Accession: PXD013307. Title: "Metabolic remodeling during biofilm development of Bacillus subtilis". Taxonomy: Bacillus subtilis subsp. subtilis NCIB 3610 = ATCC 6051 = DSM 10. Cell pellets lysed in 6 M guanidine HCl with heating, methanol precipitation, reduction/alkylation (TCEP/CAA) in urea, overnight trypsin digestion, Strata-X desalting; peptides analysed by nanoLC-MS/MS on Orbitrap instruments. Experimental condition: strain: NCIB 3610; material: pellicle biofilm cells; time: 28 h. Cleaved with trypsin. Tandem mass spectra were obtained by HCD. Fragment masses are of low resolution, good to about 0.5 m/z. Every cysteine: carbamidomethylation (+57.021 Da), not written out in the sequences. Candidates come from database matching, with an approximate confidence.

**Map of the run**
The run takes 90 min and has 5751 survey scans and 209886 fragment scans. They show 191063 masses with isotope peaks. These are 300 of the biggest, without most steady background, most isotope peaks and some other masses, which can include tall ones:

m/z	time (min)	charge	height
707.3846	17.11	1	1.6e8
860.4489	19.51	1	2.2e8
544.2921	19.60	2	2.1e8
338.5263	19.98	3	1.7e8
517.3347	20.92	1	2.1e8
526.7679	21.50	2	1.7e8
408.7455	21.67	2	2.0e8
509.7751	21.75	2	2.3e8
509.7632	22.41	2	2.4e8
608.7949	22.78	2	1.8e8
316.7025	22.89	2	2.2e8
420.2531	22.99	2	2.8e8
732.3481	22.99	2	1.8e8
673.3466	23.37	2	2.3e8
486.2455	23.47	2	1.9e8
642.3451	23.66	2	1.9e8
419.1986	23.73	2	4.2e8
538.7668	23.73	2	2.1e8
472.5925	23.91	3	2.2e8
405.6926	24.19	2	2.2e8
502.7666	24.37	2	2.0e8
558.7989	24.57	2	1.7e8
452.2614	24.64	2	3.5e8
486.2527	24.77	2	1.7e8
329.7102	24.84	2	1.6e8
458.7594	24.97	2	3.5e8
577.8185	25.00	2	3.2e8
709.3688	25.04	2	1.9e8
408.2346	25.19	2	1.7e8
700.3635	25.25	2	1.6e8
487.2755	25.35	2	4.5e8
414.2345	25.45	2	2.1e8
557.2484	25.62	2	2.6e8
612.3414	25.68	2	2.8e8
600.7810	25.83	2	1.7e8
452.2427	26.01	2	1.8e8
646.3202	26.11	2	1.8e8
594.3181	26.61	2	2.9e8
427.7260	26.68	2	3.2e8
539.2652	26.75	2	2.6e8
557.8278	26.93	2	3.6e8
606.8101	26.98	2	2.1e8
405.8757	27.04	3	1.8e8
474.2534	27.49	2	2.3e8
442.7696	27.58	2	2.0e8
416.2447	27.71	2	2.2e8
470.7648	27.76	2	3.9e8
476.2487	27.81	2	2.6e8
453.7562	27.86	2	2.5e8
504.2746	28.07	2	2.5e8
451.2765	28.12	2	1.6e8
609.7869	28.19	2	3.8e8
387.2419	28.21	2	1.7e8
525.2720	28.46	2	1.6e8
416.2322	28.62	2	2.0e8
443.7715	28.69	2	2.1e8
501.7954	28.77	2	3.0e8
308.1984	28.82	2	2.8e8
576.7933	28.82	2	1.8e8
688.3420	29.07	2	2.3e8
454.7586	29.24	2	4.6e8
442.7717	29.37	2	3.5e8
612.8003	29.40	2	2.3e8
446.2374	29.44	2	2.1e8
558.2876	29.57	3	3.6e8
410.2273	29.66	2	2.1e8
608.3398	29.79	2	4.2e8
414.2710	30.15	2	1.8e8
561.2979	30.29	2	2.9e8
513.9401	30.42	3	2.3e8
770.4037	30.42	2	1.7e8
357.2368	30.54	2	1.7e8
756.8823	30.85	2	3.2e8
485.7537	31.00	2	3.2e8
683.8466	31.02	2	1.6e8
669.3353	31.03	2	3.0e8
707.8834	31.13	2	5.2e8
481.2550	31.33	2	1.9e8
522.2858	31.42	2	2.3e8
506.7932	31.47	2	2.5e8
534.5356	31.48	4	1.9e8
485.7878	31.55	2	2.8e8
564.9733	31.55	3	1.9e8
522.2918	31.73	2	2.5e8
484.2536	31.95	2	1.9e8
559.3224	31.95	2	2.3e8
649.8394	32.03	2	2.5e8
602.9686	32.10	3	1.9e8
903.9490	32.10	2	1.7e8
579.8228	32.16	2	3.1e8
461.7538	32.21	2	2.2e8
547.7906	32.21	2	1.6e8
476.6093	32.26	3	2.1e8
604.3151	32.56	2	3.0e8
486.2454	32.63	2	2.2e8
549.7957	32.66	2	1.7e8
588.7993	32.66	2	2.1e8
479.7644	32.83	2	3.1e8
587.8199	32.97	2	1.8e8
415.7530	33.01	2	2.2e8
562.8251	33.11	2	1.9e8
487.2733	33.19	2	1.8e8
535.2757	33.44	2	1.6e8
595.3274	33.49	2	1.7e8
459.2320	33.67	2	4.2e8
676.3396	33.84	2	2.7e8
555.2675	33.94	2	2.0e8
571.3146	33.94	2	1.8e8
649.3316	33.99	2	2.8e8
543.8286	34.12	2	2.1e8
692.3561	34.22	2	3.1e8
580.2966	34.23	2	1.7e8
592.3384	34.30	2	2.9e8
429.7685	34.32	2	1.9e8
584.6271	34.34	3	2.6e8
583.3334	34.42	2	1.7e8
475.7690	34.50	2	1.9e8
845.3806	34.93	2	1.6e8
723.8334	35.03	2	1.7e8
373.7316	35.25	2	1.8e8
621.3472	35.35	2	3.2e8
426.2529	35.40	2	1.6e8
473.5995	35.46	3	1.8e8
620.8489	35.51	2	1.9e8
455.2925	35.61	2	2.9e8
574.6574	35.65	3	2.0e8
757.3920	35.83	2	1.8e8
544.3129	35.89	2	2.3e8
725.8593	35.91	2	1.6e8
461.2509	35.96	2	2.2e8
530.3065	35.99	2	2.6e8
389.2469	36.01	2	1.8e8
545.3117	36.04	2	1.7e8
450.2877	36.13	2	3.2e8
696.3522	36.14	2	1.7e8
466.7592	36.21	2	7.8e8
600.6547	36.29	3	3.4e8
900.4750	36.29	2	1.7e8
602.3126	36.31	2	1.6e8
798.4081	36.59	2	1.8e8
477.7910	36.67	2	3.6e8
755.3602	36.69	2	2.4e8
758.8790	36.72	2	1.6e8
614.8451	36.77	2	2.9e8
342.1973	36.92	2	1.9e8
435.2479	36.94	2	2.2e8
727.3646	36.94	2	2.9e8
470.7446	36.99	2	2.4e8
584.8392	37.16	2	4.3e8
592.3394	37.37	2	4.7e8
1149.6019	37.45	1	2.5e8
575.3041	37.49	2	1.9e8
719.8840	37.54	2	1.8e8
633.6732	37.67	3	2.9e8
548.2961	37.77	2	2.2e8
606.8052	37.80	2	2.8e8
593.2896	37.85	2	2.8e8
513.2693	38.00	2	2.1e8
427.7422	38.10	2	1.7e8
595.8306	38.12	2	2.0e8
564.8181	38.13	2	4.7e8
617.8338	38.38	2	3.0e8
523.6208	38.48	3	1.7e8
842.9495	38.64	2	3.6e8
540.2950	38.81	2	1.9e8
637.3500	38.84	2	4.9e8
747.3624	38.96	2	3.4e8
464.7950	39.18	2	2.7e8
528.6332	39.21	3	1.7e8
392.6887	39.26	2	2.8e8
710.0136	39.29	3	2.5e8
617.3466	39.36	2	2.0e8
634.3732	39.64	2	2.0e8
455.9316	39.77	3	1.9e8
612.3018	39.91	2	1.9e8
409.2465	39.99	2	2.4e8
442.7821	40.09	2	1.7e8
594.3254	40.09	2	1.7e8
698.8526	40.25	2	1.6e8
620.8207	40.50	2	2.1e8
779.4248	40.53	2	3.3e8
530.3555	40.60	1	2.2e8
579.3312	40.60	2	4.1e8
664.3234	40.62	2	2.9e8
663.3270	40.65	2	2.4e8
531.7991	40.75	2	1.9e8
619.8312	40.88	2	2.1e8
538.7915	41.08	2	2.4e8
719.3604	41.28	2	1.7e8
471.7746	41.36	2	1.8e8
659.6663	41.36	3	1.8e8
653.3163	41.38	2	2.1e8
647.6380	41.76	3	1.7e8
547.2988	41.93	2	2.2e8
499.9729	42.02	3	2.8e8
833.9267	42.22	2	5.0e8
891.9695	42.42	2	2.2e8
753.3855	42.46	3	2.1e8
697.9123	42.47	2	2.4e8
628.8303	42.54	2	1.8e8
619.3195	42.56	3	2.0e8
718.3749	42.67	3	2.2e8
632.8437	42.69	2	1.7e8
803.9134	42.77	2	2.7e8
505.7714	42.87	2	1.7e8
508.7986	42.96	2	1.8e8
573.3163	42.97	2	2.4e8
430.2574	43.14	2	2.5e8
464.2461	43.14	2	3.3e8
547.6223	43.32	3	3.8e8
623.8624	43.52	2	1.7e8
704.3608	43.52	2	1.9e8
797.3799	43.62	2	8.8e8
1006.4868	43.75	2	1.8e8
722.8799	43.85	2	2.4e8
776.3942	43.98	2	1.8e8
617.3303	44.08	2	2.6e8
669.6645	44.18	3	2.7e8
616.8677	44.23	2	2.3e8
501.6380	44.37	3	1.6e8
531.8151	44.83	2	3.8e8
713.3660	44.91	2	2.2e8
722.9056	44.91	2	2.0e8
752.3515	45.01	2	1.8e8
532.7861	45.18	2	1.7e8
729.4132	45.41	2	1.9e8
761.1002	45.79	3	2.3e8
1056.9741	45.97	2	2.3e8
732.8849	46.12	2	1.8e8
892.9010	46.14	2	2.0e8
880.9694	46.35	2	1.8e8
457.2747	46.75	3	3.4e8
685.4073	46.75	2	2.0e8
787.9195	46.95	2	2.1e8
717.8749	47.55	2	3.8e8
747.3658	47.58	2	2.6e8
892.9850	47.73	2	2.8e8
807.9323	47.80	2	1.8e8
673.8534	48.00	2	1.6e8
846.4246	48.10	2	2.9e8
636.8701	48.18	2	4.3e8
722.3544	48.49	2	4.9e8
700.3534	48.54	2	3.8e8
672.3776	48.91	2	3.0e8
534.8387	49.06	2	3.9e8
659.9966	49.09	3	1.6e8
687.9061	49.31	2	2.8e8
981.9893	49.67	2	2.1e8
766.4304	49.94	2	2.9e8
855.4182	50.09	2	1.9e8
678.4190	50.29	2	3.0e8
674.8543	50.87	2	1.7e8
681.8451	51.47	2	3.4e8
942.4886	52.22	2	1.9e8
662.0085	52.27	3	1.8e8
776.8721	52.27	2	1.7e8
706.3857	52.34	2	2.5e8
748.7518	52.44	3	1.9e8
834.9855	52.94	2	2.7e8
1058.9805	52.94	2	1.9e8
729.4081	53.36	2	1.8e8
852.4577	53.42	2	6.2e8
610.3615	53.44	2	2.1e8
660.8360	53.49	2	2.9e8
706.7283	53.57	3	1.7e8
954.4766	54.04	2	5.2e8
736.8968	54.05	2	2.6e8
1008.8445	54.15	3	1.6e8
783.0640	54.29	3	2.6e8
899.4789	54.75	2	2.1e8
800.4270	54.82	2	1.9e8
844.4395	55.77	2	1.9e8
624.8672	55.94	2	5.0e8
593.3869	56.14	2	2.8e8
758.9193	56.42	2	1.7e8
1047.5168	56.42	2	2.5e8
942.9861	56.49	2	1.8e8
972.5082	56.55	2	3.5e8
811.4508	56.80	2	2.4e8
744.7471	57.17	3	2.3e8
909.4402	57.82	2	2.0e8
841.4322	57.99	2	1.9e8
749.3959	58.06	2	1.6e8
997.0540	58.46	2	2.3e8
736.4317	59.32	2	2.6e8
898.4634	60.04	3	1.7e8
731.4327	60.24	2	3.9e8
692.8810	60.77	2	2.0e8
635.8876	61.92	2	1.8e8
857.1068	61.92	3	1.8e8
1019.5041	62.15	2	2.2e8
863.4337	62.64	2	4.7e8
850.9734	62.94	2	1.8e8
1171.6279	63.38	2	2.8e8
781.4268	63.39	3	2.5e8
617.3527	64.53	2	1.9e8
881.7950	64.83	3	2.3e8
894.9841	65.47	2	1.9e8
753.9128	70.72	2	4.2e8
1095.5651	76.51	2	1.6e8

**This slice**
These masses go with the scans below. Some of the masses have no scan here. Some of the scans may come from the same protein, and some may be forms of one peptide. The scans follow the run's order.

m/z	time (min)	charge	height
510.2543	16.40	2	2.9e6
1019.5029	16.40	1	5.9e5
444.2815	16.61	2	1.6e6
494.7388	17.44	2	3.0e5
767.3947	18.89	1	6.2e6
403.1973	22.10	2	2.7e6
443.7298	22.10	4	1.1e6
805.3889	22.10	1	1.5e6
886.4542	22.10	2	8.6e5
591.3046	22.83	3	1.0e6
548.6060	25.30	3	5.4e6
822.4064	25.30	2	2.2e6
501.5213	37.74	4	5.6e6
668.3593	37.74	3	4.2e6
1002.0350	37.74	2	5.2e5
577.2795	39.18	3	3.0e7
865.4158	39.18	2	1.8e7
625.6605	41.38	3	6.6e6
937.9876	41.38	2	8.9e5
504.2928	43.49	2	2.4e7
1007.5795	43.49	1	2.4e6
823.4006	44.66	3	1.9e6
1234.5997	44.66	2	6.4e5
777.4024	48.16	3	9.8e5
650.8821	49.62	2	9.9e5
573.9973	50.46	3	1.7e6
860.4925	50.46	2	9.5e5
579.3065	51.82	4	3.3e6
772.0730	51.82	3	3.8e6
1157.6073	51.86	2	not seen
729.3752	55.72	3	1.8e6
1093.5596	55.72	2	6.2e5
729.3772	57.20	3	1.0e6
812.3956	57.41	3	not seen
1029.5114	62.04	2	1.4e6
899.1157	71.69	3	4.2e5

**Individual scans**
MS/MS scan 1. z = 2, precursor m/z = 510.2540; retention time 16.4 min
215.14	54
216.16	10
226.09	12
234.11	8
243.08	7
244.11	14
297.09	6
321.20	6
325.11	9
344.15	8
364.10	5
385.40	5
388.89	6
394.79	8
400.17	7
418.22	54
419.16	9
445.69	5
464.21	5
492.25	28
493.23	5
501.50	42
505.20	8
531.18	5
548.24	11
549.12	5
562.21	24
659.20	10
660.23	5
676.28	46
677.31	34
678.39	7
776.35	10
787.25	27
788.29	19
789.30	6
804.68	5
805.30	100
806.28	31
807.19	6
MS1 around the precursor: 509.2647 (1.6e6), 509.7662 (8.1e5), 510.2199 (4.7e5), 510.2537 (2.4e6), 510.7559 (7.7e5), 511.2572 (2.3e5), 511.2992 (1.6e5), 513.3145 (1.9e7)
Fragment annotation: y8 805.30, y4 418.22, b2 215.14, y7 676.28, prec-H2O^2+ 501.50, y8 13C 806.28, y8-H2O 787.25, y6 562.21, y5-H2O^2+ 244.11, y7-NH3 659.20, y4 13C 419.16, y5 505.20, y2 234.11, b3 344.15, y4-H2O 400.17, y3 321.20, y7-NH3 13C 660.23
Top candidate: TLENGSPSSK (prob. 0.99)

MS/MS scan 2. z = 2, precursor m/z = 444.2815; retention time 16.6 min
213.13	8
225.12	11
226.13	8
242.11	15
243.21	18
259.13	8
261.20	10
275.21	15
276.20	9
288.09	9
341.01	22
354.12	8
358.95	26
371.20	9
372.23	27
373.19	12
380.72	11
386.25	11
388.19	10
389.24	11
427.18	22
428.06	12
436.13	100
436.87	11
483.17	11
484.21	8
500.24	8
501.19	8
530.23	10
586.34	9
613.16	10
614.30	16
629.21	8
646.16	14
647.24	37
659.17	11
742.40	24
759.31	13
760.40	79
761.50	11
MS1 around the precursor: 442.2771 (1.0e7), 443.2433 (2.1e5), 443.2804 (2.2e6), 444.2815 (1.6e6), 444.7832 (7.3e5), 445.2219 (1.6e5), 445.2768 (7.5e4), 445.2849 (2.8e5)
Fragment annotation: prec-NH3^2+ 436.13, y2 275.21, b2 242.11, y5 646.16, y6 759.31, b2-NH3 225.12, b4-NH3 483.17, y3 388.19, b5 613.16, b3-NH3 354.12, y4^2+ 259.13, y5-NH3 629.21
Top candidate: KLEEIKK (prob. 0.85)

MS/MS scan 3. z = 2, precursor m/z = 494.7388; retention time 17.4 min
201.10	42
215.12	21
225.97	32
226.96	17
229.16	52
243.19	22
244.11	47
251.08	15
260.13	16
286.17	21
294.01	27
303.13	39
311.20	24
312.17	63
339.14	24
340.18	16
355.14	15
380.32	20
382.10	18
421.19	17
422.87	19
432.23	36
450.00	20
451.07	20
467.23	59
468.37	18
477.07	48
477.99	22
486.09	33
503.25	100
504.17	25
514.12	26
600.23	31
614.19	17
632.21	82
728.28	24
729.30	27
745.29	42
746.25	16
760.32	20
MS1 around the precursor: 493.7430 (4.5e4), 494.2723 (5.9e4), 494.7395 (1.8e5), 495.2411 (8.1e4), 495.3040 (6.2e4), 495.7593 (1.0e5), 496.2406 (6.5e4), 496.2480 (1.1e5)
Fragment annotation: y4 503.25, y5 632.21, b2 244.11, y6 745.29, y2 303.13, y3 432.23, b2-H2O 225.97, y4 13C 504.17, b3-H2O 339.14, y6-NH3 728.28, y2-NH3 286.17, y5-H2O 614.19, y6 13C 746.25
Top candidate: ENLEAEQR (prob. 0.99)

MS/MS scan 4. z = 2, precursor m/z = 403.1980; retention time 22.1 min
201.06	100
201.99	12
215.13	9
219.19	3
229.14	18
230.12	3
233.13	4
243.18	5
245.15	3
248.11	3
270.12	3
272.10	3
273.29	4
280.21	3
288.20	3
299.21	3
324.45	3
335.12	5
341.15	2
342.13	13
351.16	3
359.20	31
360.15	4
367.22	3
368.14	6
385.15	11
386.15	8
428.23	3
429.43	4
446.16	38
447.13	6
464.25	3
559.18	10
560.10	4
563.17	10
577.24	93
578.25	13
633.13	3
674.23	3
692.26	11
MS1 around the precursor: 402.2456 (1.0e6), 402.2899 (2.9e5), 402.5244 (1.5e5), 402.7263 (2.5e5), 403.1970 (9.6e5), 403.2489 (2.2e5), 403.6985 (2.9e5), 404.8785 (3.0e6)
Fragment annotation: a2 201.06, y5 577.24, y4 446.16, y3 359.20, b2 229.14, y5 13C 578.25, b3-H2O or y3-NH3 342.13, y5-H2O 559.18, b4 447.13, b3 360.15, y5-H2O 13C 560.10, y2-NH3 245.15, y4-H2O 428.23, y3-H2O 341.15
Top candidate: DIMSPSR (prob. 0.95)

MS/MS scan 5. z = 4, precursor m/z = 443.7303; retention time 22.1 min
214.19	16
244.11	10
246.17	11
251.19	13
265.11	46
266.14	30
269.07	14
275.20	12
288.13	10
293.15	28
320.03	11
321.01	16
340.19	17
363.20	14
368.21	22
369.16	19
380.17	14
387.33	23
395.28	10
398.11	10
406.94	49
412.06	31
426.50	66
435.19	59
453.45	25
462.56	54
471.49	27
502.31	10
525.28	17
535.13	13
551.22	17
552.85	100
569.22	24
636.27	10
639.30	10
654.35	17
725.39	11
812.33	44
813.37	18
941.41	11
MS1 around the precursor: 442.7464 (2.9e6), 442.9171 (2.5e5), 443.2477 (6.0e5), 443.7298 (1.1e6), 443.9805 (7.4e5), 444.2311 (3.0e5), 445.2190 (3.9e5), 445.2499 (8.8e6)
Fragment annotation: y9^2+ 552.85, y7 812.33, y3 412.06, y8^2+ 471.49, b7 569.22, y5 654.35, y4 525.28, b2 214.19, b4-H2O 380.17, y2 275.20, y8 941.41, y6 725.39, y5-H2O 636.27, y3-NH3 395.28, b4 398.11
Top candidate: VNSPGGGVYESAEIHKK (prob. 0.99)

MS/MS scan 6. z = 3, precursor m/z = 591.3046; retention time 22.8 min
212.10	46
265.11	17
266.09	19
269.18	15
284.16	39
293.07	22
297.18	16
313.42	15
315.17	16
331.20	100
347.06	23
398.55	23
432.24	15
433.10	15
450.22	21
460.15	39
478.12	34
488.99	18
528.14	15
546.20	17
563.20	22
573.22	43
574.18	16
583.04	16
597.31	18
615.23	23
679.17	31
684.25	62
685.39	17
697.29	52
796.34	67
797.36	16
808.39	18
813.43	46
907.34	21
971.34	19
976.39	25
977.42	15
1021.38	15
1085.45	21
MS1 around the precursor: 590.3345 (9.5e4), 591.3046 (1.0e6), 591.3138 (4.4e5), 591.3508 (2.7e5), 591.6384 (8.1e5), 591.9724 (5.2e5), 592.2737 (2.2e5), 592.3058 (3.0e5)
Fragment annotation: b9 796.34, y6 684.25, b8 697.29, y7 or b16^2+ 813.43, y2 284.16, y8 976.39, b9^2+ 398.55, y2-H2O 266.09, y8^2+ 488.99, y5 597.31, y6 13C 685.39, b9 13C 797.36, y8 13C 977.42
Top candidate: KVNSPGGGVYESAEIHK (prob. 0.90)

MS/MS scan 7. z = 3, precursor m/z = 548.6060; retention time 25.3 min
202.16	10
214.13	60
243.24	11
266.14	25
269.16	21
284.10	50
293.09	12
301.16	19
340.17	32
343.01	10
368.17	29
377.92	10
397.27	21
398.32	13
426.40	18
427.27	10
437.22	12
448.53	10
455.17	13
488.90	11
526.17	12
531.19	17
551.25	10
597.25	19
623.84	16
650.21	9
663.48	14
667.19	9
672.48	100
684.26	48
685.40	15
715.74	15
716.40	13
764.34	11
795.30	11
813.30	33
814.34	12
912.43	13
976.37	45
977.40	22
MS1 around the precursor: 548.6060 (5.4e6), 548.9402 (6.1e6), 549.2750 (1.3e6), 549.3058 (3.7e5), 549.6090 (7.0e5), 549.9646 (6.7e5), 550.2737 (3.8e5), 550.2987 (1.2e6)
Compared with scan 6, the neutral mass is about 128.10 Da lighter. Shared peaks include that scan's y2, y5, y6, y8 and y8^2+.
Fragment annotation: y13^2+ 672.48, b2 214.13, y2 284.10, y6 684.26, y8 976.37, y7 813.30, y2-H2O 266.14, y8 13C 977.40, y3 397.27, y5 597.25, b3 301.16, y12^2+ 623.84, y14^2+ 715.74, y6 13C 685.40, b5 455.17, y4 526.17, y7 13C 814.34, b5-H2O 437.22, y7-H2O 795.30, y8^2+ 488.90
Top candidate: VNSPGGGVYESAEIHK (prob. 0.99)

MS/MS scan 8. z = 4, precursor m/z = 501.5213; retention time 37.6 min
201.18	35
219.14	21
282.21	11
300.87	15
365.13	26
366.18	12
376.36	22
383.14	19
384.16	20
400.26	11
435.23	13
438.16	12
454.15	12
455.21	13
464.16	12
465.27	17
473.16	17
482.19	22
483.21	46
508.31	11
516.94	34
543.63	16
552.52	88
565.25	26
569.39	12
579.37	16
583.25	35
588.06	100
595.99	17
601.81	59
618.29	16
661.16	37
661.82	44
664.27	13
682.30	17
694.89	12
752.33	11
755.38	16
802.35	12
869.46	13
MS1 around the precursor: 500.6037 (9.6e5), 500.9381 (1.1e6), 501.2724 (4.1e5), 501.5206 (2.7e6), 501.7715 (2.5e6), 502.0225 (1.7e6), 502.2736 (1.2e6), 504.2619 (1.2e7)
Fragment annotation: y10^2+ 588.06, y9^2+ 552.52, y16^3+ 601.81, y11^2+ 661.82, b2 201.18, b6 583.25, y8^2+ 516.94, b6-H2O 565.25, b5 482.19, b7 682.30, y5 618.29, y6 755.38, b7-H2O 664.27, y7 869.46, y7^2+ or y11-H2O^3+ 435.23, b5-H2O 464.16
Top candidate: VTPPSTVFAAYNHLETKK (prob. 0.99)

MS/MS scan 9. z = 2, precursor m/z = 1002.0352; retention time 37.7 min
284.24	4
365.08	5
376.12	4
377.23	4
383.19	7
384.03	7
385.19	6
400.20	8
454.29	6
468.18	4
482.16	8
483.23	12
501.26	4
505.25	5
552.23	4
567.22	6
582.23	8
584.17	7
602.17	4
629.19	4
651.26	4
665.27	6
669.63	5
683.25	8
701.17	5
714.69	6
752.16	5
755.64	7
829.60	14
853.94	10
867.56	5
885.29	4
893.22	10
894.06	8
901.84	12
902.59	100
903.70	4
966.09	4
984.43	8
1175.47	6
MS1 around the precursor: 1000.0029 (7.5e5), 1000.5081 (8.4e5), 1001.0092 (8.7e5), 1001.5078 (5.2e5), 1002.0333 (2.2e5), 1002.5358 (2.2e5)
Fragment annotation: b8 829.60, y16^2+ 901.84, y15^2+ 853.94, y16-H2O^2+ 893.22, b5 482.16, y6 755.64, a5 454.29, y4 505.25, y3 376.12
Top candidate: VTPPSTVFAAYNHLETKK (prob. 0.90)

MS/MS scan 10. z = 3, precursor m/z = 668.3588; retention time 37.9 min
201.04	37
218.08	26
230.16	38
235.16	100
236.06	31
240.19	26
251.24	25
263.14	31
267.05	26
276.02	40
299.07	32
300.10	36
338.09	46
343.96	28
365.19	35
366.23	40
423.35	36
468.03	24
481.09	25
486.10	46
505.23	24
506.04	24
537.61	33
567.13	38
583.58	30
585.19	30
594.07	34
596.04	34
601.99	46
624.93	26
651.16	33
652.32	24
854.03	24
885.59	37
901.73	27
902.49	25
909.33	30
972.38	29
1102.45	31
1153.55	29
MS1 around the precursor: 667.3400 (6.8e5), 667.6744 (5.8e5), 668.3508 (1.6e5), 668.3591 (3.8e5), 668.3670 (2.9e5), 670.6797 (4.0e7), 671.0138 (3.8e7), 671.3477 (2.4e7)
Fragment annotation: b10^2+ 486.10, y16^3+ 601.99, b2 201.04, y16^2+ 901.73, b12^2+ 624.93, y4 505.23
Top candidate: VTPPSTVFAAYNHLETKK (prob. 0.60)

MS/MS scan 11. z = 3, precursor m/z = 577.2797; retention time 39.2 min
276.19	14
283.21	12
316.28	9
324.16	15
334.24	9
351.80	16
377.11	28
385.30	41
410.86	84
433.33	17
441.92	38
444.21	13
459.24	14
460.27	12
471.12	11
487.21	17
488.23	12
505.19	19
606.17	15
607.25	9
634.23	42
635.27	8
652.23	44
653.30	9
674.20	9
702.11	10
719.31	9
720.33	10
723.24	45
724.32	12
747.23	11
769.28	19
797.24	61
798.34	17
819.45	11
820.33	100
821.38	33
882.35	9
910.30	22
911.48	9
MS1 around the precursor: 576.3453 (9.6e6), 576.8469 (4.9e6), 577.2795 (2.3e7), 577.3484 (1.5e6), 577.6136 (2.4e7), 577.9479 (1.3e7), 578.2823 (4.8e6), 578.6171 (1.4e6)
Fragment annotation: y7 820.33, y7^2+ 410.86, b6 797.24, y6 723.24, y5 652.23, b5 634.23, y7 13C 821.38, y3 377.11, b7 910.30, y4 or b4 505.19, a6 769.28, b6 13C 798.34, y4-H2O or b4-H2O 487.21, a5 606.17, y2 276.19, y6 13C 724.32, b7 13C 911.48, y5 13C 653.30
Top candidate: YFGHEYIPAFQTEK (prob. 0.99)

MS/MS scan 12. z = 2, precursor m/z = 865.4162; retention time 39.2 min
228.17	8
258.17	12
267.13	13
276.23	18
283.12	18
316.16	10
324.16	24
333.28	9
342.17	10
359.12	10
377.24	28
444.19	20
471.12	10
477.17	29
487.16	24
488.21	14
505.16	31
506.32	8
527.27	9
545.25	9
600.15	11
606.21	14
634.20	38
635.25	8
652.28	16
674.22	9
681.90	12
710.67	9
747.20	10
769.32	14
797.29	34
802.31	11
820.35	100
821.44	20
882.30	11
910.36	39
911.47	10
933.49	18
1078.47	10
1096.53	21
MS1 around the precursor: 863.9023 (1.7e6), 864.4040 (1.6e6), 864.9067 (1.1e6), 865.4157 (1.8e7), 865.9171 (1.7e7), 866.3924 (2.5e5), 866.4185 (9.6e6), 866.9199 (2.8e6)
Same neutral mass as scan 11, in a different charge state and at about the same time. The peaks in common include that scan's b5, b6, b7, y2, y3, y5 and y7.
Fragment annotation: y7 820.35, b7 910.36, b5 634.20, b6 797.29, b4 or y4 505.16, a4 477.17, y3 377.24, b4-H2O or y4-H2O 487.16, y9 1096.53, y7 13C 821.44, y8 933.49, y2 276.23, a2 283.12, y5 652.28, a6 769.32, a5 606.21, y2-H2O 258.17, y11^2+ 681.90, b7 13C 911.47, b9 1078.47, y3-H2O 359.12
Top candidate: YFGHEYIPAFQTEK (prob. 0.99)

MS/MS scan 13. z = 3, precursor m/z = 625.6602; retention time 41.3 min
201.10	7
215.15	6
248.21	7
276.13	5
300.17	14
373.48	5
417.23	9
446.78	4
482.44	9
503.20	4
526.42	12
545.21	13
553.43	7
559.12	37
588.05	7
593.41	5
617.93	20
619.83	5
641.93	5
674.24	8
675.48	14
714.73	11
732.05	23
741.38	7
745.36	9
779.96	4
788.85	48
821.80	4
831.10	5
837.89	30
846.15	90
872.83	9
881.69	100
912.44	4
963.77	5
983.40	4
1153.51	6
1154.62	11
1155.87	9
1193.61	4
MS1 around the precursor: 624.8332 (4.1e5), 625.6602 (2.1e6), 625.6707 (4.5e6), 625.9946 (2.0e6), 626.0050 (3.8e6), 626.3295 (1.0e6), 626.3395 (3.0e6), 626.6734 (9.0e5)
Relative to scan 9, the neutral mass is about 128.10 Da lighter. The peaks in common include that scan's b5. Shifted by that mass, divided by the ion's charge: scan 9's y3 to 248.21 (y2 here), y16^2+ to 837.89 (y15^2+ here).
Fragment annotation: y15^3+ or b11-H2O^2+ 559.12, y15^2+ 837.89, y13-H2O^2+ 732.05, b5 482.44, b2 201.10, y2 248.21, prec-H2O^3+ 619.83, y10 1193.61
Top candidate: VTPPSTVFAAYNHLETK (prob. 0.90)

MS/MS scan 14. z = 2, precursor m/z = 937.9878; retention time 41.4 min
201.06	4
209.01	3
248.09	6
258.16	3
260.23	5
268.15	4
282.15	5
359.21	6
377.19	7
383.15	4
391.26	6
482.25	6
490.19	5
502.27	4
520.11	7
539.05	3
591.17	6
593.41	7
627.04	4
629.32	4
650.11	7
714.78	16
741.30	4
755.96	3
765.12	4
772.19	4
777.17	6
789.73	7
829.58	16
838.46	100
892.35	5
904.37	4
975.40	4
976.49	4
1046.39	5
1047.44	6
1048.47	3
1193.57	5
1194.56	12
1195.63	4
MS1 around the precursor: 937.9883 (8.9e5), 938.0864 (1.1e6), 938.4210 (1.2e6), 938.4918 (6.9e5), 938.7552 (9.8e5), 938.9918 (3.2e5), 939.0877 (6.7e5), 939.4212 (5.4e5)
Same neutral mass as scan 13, in a different charge state and at about the same time. Shared peaks include scan 13's b2, b5, y2 and y10.
Fragment annotation: b8 or y15-NH3^2+ 829.58, y2 248.09, b5 482.25, y3-H2O 359.21, y10 1193.57, y4 490.19, b2 201.06, y8 975.40, y6 741.30, y7 904.37
Top candidate: VTPPSTVFAAYNHLETK (prob. 0.99)

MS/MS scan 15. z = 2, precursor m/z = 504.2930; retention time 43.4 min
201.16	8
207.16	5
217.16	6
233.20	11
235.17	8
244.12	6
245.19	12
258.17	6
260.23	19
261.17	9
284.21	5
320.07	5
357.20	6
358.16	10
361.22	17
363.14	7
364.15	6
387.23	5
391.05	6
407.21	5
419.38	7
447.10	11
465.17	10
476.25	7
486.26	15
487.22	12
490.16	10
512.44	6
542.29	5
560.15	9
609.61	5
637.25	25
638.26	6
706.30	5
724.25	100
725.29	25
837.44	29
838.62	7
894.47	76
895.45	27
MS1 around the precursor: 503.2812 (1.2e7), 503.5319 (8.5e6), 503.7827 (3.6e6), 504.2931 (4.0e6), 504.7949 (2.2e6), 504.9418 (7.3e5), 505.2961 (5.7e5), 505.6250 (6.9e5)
Fragment annotation: y6 724.25, y8 894.47, y7 837.44, y8 13C 895.45, y5 637.25, y6 13C 725.29, y2 260.23, y3 361.22, y4 490.16, y7^2+ 419.38, y7 13C 838.62, y5 13C 638.26, b3 284.21, y6-H2O 706.30
Top candidate: LGISFETIK (prob. 0.99)

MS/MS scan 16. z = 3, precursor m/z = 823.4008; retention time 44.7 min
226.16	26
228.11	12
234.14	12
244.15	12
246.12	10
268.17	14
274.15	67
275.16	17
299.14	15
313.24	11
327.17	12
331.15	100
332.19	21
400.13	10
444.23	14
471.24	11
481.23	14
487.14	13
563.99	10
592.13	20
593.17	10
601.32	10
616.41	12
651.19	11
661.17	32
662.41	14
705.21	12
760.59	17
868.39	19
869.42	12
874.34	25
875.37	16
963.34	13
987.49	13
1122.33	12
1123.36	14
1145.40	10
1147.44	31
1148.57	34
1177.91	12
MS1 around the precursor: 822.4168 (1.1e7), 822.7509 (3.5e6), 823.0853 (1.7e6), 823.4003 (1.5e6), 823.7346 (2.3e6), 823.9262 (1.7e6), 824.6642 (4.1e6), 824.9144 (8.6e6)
Fragment annotation: b11-H2O 1147.44, b2 226.16, y6 592.13, y8 868.39, y5-H2O 487.14, b9 963.34, y7 705.21, y8 13C 869.42, y22^2+ 1122.33, y6 13C 593.17, b5 601.32, y11 1145.40
Top candidate: KPIYVSMGSMAASGGYYISTAADK (prob. 0.90)

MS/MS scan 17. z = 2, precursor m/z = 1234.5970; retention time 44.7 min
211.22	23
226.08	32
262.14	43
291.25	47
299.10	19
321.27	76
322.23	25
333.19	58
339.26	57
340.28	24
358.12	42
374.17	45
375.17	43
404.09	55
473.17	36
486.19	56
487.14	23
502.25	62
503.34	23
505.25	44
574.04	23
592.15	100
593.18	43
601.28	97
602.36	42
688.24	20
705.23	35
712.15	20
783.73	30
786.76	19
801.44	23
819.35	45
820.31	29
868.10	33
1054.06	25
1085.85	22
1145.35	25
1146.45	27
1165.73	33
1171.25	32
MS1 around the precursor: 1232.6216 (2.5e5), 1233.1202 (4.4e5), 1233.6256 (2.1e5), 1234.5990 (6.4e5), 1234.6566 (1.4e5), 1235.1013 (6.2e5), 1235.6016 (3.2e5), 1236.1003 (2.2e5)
The same neutral mass as scan 16, at another charge and at about the same time. Shared peaks include scan 16's b2, b5, y6, y7, y8 and y11.
Fragment annotation: y6 592.15, b5 601.28, b3-H2O 321.27, b4 502.25, y3 333.19, b3 339.26, y4 404.09, b7 819.35, y5 505.25, y6 13C 593.18, y2 262.14, b5 13C 602.36, y7 705.23, y8 868.10, b11 1165.73, b2 226.08, b7 13C 820.31, y11 1145.35, b7-H2O 801.44, b4 13C 503.34, b6 688.24
Top candidate: KPIYVSMGSMAASGGYYISTAADK (prob. 0.99)

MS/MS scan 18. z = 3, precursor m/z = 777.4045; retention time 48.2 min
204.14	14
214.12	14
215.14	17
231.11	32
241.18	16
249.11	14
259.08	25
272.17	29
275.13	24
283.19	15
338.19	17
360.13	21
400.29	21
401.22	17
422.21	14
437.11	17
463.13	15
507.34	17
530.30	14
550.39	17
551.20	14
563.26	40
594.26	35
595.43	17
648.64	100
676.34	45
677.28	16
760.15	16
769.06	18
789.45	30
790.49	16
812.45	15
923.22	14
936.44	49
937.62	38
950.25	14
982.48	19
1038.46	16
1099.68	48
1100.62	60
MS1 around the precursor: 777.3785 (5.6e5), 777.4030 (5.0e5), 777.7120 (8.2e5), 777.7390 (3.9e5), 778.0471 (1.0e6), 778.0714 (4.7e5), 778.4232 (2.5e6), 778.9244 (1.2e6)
Fragment annotation: y5 594.26, y2 275.13, b9 982.48, y5 13C 595.43, b3-H2O 338.19, b5-H2O 550.39, y13^2+ 760.15, y9 1038.46, b7 or b14^2+ 812.45, a2 214.12, y3 422.21, y8 or y16-NH3^2+ 923.22
Top candidate: KLNLVDELGFYDDTITAM(+15.99)KK (prob. 0.90)

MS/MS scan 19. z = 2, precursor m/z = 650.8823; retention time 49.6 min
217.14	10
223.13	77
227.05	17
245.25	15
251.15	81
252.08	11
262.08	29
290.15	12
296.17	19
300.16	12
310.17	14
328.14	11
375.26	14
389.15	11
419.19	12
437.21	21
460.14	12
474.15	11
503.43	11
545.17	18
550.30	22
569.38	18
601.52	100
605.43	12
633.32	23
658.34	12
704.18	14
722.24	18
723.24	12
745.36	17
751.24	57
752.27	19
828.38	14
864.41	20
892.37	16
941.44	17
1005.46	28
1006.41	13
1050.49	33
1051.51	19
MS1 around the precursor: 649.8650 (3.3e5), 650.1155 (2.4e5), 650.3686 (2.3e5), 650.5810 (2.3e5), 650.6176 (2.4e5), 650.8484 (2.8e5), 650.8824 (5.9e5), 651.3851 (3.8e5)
Fragment annotation: y11^2+ 601.52, y2 262.08, y9 1005.46, b3 296.17, y5 545.17, y7 745.36, y8 892.37, y3 375.26, y9 13C 1006.41, y6 658.34, y9^2+ 503.43
Top candidate: VPVLM(+15.99)SIGLIDK (prob. 0.99)

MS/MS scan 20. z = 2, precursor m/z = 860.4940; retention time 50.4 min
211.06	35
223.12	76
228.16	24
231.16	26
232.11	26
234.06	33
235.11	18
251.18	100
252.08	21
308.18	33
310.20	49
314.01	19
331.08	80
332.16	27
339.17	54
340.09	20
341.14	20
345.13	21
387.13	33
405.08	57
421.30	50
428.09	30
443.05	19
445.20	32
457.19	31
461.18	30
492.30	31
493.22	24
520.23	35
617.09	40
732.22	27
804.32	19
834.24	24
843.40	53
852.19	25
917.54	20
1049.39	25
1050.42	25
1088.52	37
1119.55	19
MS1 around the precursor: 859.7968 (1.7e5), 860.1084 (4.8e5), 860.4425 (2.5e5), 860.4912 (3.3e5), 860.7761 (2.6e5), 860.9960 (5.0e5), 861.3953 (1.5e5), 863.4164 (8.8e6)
Fragment annotation: b2 251.18, y3 331.08, a2 223.12, b4 421.30, b5 520.23, b3 308.18, y2 234.06, y4 445.20, a5 492.30, y4-NH3 428.09, y7 732.22, b9 917.54, b8 804.32, y3-NH3 314.01
Top candidate: HLGLVLGNLASSLNPSK (prob. 0.99)

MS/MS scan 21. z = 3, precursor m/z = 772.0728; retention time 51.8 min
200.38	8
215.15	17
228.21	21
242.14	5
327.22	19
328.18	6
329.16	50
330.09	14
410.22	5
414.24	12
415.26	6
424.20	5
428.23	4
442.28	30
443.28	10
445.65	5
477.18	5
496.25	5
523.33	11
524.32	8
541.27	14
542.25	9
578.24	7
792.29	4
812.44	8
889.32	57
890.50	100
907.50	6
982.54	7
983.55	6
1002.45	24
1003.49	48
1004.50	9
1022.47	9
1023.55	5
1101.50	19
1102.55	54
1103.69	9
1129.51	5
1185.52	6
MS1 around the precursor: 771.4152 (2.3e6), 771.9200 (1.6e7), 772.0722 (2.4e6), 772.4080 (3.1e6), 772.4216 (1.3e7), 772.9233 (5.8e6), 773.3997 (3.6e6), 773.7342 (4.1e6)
Relative to scan 18, this peptide measures about 16.00 Da lighter. Recurring here: scan 18's b9. Shifted by that mass: that scan's y5 to 578.24, y9 to 1022.47.
Fragment annotation: y8-NH3 890.50, y9 1022.47, b9 982.54, y5 578.24, y10 1185.52, b9 13C 983.55, y9 13C 1023.55, b2 242.14, b10 1129.51, y4 477.18, y7 792.29
Top candidate: KLNLVDELGFYDDTITAMKK (prob. 0.90)

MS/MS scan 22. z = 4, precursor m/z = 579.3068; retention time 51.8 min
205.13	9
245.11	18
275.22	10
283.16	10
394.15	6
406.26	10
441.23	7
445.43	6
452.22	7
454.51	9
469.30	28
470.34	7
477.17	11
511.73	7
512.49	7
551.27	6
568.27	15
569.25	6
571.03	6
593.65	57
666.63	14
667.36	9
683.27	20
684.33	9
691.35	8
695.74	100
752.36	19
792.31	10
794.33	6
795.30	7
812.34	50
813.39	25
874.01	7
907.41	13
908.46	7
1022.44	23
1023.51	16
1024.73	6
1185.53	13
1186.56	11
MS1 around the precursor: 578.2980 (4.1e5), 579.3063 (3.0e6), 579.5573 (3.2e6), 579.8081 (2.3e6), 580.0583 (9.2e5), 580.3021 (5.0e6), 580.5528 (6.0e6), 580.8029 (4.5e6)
Same neutral mass as scan 21, in a different charge state and at about the same time. Shared peaks include scan 21's y4, y7, y9 and y10.
Fragment annotation: y12^2+ 695.74, y10^2+ 593.65, b7 or b14^2+ 812.34, b4 469.30, y9 1022.44, b6 683.27, y13^2+ 752.36, y9 13C 1023.51, b5 568.27, y11^2+ 666.63, y10 1185.53, y8 907.41, y10 13C 1186.56, y4 477.17, y7 792.31, y3 406.26, y2 275.22, b6 13C 684.33, y6 691.35, b4 13C 470.34, y9^2+ 511.73, a4 441.23, b7-NH3 795.30, b4-NH3 452.22, y15^2+ 874.01, b5 13C 569.25, b5-NH3 551.27, b7-H2O 794.33
Top candidate: KLNLVDELGFYDDTITAMKK (prob. 0.99)

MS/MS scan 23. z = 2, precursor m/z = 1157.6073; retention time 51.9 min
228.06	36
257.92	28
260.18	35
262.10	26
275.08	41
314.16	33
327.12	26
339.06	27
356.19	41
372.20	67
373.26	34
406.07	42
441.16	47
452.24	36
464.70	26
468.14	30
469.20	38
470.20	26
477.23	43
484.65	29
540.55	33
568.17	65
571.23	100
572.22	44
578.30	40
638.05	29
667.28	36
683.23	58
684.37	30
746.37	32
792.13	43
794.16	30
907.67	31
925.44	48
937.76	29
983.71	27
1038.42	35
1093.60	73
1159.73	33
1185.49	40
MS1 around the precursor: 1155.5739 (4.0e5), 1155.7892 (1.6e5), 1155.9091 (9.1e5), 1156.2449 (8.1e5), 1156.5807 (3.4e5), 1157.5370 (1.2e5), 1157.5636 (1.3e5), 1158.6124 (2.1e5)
The same neutral mass as scan 22, in a different charge state and at about the same time. Recurring here: scan 22's b4, b5, b6, y2, y3, y4, y7 and y10.
Fragment annotation: y19^2+ 1093.60, b5 568.17, b6 683.23, b8 925.44, y4 477.23, y7 792.13, y3 406.07, b3 356.19, y2 275.08, y5 578.30, y10 1185.49, b4 469.20, b4-NH3 452.24, b6 13C 684.37, y2-NH3 257.92, b3-NH3 339.06
Top candidate: KLNLVDELGFYDDTITAMKK (prob. 0.99)

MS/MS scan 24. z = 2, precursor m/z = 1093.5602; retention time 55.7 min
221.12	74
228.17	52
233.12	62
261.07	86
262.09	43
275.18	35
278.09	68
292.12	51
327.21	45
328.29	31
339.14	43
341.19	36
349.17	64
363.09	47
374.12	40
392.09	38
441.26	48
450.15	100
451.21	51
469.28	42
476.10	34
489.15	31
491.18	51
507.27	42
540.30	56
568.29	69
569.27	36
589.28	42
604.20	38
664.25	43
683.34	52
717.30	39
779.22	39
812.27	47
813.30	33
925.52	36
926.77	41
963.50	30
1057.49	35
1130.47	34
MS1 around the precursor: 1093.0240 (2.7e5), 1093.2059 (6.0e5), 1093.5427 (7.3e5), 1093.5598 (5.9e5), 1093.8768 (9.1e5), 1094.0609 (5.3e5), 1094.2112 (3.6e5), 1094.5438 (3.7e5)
Against scan 21, the neutral mass is about 128.09 Da lighter. Shifted by that mass: scan 21's y4 to 349.17 (y3 here), y5 to 450.15 (y4 here), y7 to 664.25 (y6 here), y10 to 1057.49 (y9 here).
Fragment annotation: y4 450.15, b5 568.29, y2 278.09, y3 349.17, b6 683.34, b7 or b14^2+ 812.27, y6 664.25, b3-NH3 339.14, b4 469.28, y7 779.22, b8 925.52, y9 1057.49
Top candidate: KLNLVDELGFYDDTITAMK (prob. 0.99)

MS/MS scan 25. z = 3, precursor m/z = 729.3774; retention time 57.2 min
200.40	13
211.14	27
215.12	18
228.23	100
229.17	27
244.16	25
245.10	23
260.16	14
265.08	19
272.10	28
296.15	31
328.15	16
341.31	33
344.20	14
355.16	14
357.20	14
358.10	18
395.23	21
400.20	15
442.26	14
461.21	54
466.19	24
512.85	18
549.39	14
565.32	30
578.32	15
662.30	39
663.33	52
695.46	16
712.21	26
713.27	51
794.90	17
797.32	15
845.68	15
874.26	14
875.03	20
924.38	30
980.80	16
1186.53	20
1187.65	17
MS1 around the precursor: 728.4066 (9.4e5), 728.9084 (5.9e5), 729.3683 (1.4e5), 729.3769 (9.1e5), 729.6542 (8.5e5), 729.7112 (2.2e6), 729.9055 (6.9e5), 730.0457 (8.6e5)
Against scan 22, this peptide measures about 128.09 Da lighter. Shared peaks include that scan's y12^2+ and y15^2+. Moved by the same mass: scan 22's b4 to 341.31 (b3 here).
Fragment annotation: b2 228.23, b3 341.31, b2-NH3 211.14, y12^2+ 695.46, y5 578.32, b7 797.32, y15^2+ 874.26
Top candidate: LNLVDELGFYDDTITAMKK (prob. 0.90)

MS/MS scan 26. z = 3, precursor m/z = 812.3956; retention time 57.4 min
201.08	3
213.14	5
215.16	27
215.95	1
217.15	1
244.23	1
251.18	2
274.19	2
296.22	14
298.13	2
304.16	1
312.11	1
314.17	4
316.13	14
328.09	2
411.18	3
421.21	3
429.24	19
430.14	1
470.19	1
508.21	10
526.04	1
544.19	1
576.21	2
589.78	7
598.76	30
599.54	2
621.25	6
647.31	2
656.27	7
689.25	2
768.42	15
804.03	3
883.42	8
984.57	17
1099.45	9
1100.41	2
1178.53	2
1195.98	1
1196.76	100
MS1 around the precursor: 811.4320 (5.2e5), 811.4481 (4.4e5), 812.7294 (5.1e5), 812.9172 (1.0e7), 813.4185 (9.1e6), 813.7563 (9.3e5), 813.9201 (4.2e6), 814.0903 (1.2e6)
Fragment annotation: -
Top candidate: no peptide assigned

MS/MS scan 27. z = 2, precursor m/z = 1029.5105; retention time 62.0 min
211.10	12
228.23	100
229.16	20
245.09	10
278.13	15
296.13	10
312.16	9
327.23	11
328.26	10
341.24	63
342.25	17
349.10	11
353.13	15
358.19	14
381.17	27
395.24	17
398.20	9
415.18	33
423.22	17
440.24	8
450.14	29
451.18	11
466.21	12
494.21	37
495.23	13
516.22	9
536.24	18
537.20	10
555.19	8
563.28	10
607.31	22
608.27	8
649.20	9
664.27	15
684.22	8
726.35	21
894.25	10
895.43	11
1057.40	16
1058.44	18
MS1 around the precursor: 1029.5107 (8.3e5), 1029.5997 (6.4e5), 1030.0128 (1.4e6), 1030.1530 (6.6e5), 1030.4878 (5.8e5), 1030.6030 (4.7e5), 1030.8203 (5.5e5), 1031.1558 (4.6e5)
Relative to scan 24, this peptide measures about 128.10 Da lighter. The peaks in common include that scan's y2, y3, y4, y6 and y9. Shifted by that mass: scan 24's b4 to 341.24 (b3 here), b5 to 440.24 (b4 here), b6 to 555.19 (b5 here).
Fragment annotation: b2 228.23, b3 341.24, y4 450.14, b4-NH3 423.22, y9 1057.40, y6 664.27, y2 278.13, b2-NH3 211.10, y3 349.10, y4 13C 451.18, y5 563.28, y8 894.25, b4 440.24, b6 684.22, b5 555.19
Top candidate: LNLVDELGFYDDTITAMK (prob. 0.99)

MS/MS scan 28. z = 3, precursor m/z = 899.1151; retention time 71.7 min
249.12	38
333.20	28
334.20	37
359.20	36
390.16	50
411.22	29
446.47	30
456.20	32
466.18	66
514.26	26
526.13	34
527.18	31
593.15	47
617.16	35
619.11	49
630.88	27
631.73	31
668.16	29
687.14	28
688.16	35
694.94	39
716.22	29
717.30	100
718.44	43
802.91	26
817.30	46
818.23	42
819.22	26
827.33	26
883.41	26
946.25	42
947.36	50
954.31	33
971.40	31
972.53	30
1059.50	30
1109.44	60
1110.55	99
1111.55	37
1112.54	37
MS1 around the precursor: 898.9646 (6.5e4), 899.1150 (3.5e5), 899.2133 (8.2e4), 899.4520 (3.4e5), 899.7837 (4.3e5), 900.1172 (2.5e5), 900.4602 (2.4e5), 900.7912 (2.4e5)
Fragment annotation: y9 1109.44, y3 390.16, b6 593.15, y7 817.30, y8 946.25, b15^2+ 694.94, a2 249.12, b3 334.20, y5 617.16, y6 716.22, y2 333.20, b13^2+ 630.88
Top candidate: YIGMGAPGPVDMAAGVVYETVNLGWK (prob. 0.90)

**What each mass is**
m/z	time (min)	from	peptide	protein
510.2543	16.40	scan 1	TLENGSPSSK	sppA
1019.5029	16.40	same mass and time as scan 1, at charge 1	TLENGSPSSK	sppA
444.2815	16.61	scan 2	KLEEIKK	sppA
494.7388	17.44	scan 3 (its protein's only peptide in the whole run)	ENLEAEQR	ydgC (rests on one peptide)
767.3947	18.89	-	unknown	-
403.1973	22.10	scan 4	DIMSPSR	sppA
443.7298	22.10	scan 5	VNSPGGGVYESAEIHKK	sppA
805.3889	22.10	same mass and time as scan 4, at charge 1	DIMSPSR	sppA
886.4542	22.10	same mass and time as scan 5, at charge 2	VNSPGGGVYESAEIHKK	sppA
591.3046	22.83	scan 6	KVNSPGGGVYESAEIHK	sppA
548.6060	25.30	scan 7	VNSPGGGVYESAEIHK	sppA
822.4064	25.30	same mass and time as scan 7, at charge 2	VNSPGGGVYESAEIHK	sppA
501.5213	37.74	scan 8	VTPPSTVFAAYNHLETKK	cah
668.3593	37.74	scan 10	VTPPSTVFAAYNHLETKK (uncertain)	cah, if the peptide is right
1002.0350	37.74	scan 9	VTPPSTVFAAYNHLETKK	cah
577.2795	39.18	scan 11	YFGHEYIPAFQTEK	cah
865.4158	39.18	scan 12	YFGHEYIPAFQTEK	cah
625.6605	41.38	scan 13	VTPPSTVFAAYNHLETK	cah
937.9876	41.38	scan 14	VTPPSTVFAAYNHLETK	cah
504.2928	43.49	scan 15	LGISFETIK	sppA
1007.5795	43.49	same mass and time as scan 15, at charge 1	LGISFETIK	sppA
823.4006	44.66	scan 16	KPIYVSMGSMAASGGYYISTAADK	sppA
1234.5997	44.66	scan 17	KPIYVSMGSMAASGGYYISTAADK	sppA
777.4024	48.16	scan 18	KLNLVDELGFYDDTITAM(+15.99)KK	sppA
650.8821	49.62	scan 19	VPVLM(+15.99)SIGLIDK	cah
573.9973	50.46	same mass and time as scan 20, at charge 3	HLGLVLGNLASSLNPSK	glcK
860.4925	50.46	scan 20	HLGLVLGNLASSLNPSK	glcK
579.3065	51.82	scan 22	KLNLVDELGFYDDTITAMKK	sppA
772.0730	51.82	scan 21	KLNLVDELGFYDDTITAMKK	sppA
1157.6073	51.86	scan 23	KLNLVDELGFYDDTITAMKK	sppA
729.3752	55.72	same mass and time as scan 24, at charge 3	KLNLVDELGFYDDTITAMK	sppA
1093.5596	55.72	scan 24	KLNLVDELGFYDDTITAMK	sppA
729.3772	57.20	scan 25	LNLVDELGFYDDTITAMKK	sppA
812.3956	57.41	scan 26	unknown	-
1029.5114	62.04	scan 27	LNLVDELGFYDDTITAMK	sppA
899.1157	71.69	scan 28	YIGMGAPGPVDMAAGVVYETVNLGWK	glcK

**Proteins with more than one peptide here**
- Scans 1, 2, 4, 5, 6, 7, 15, 16, 17, 18, 21, 22, 23, 24, 25 and 27: 12 peptides of Putative signal peptide peptidase SppA (sppA, O34525). These scans cover residues 50-59, 108-131, 135-158, 186-194, 200-206 and 258-277 of its 335 residues.
- Scans 8, 9, 11, 12, 13, 14 and 19: 4 peptides of Cephalosporin-C deacetylase (cah, P94388). These scans cover residues 259-288 and 295-308 of its 318 residues. Scan 10 may belong here too.
- Scans 20 and 28: 2 peptides of Glucokinase (glcK, P54495). These scans cover residues 66-91 and 241-257 of its 321 residues.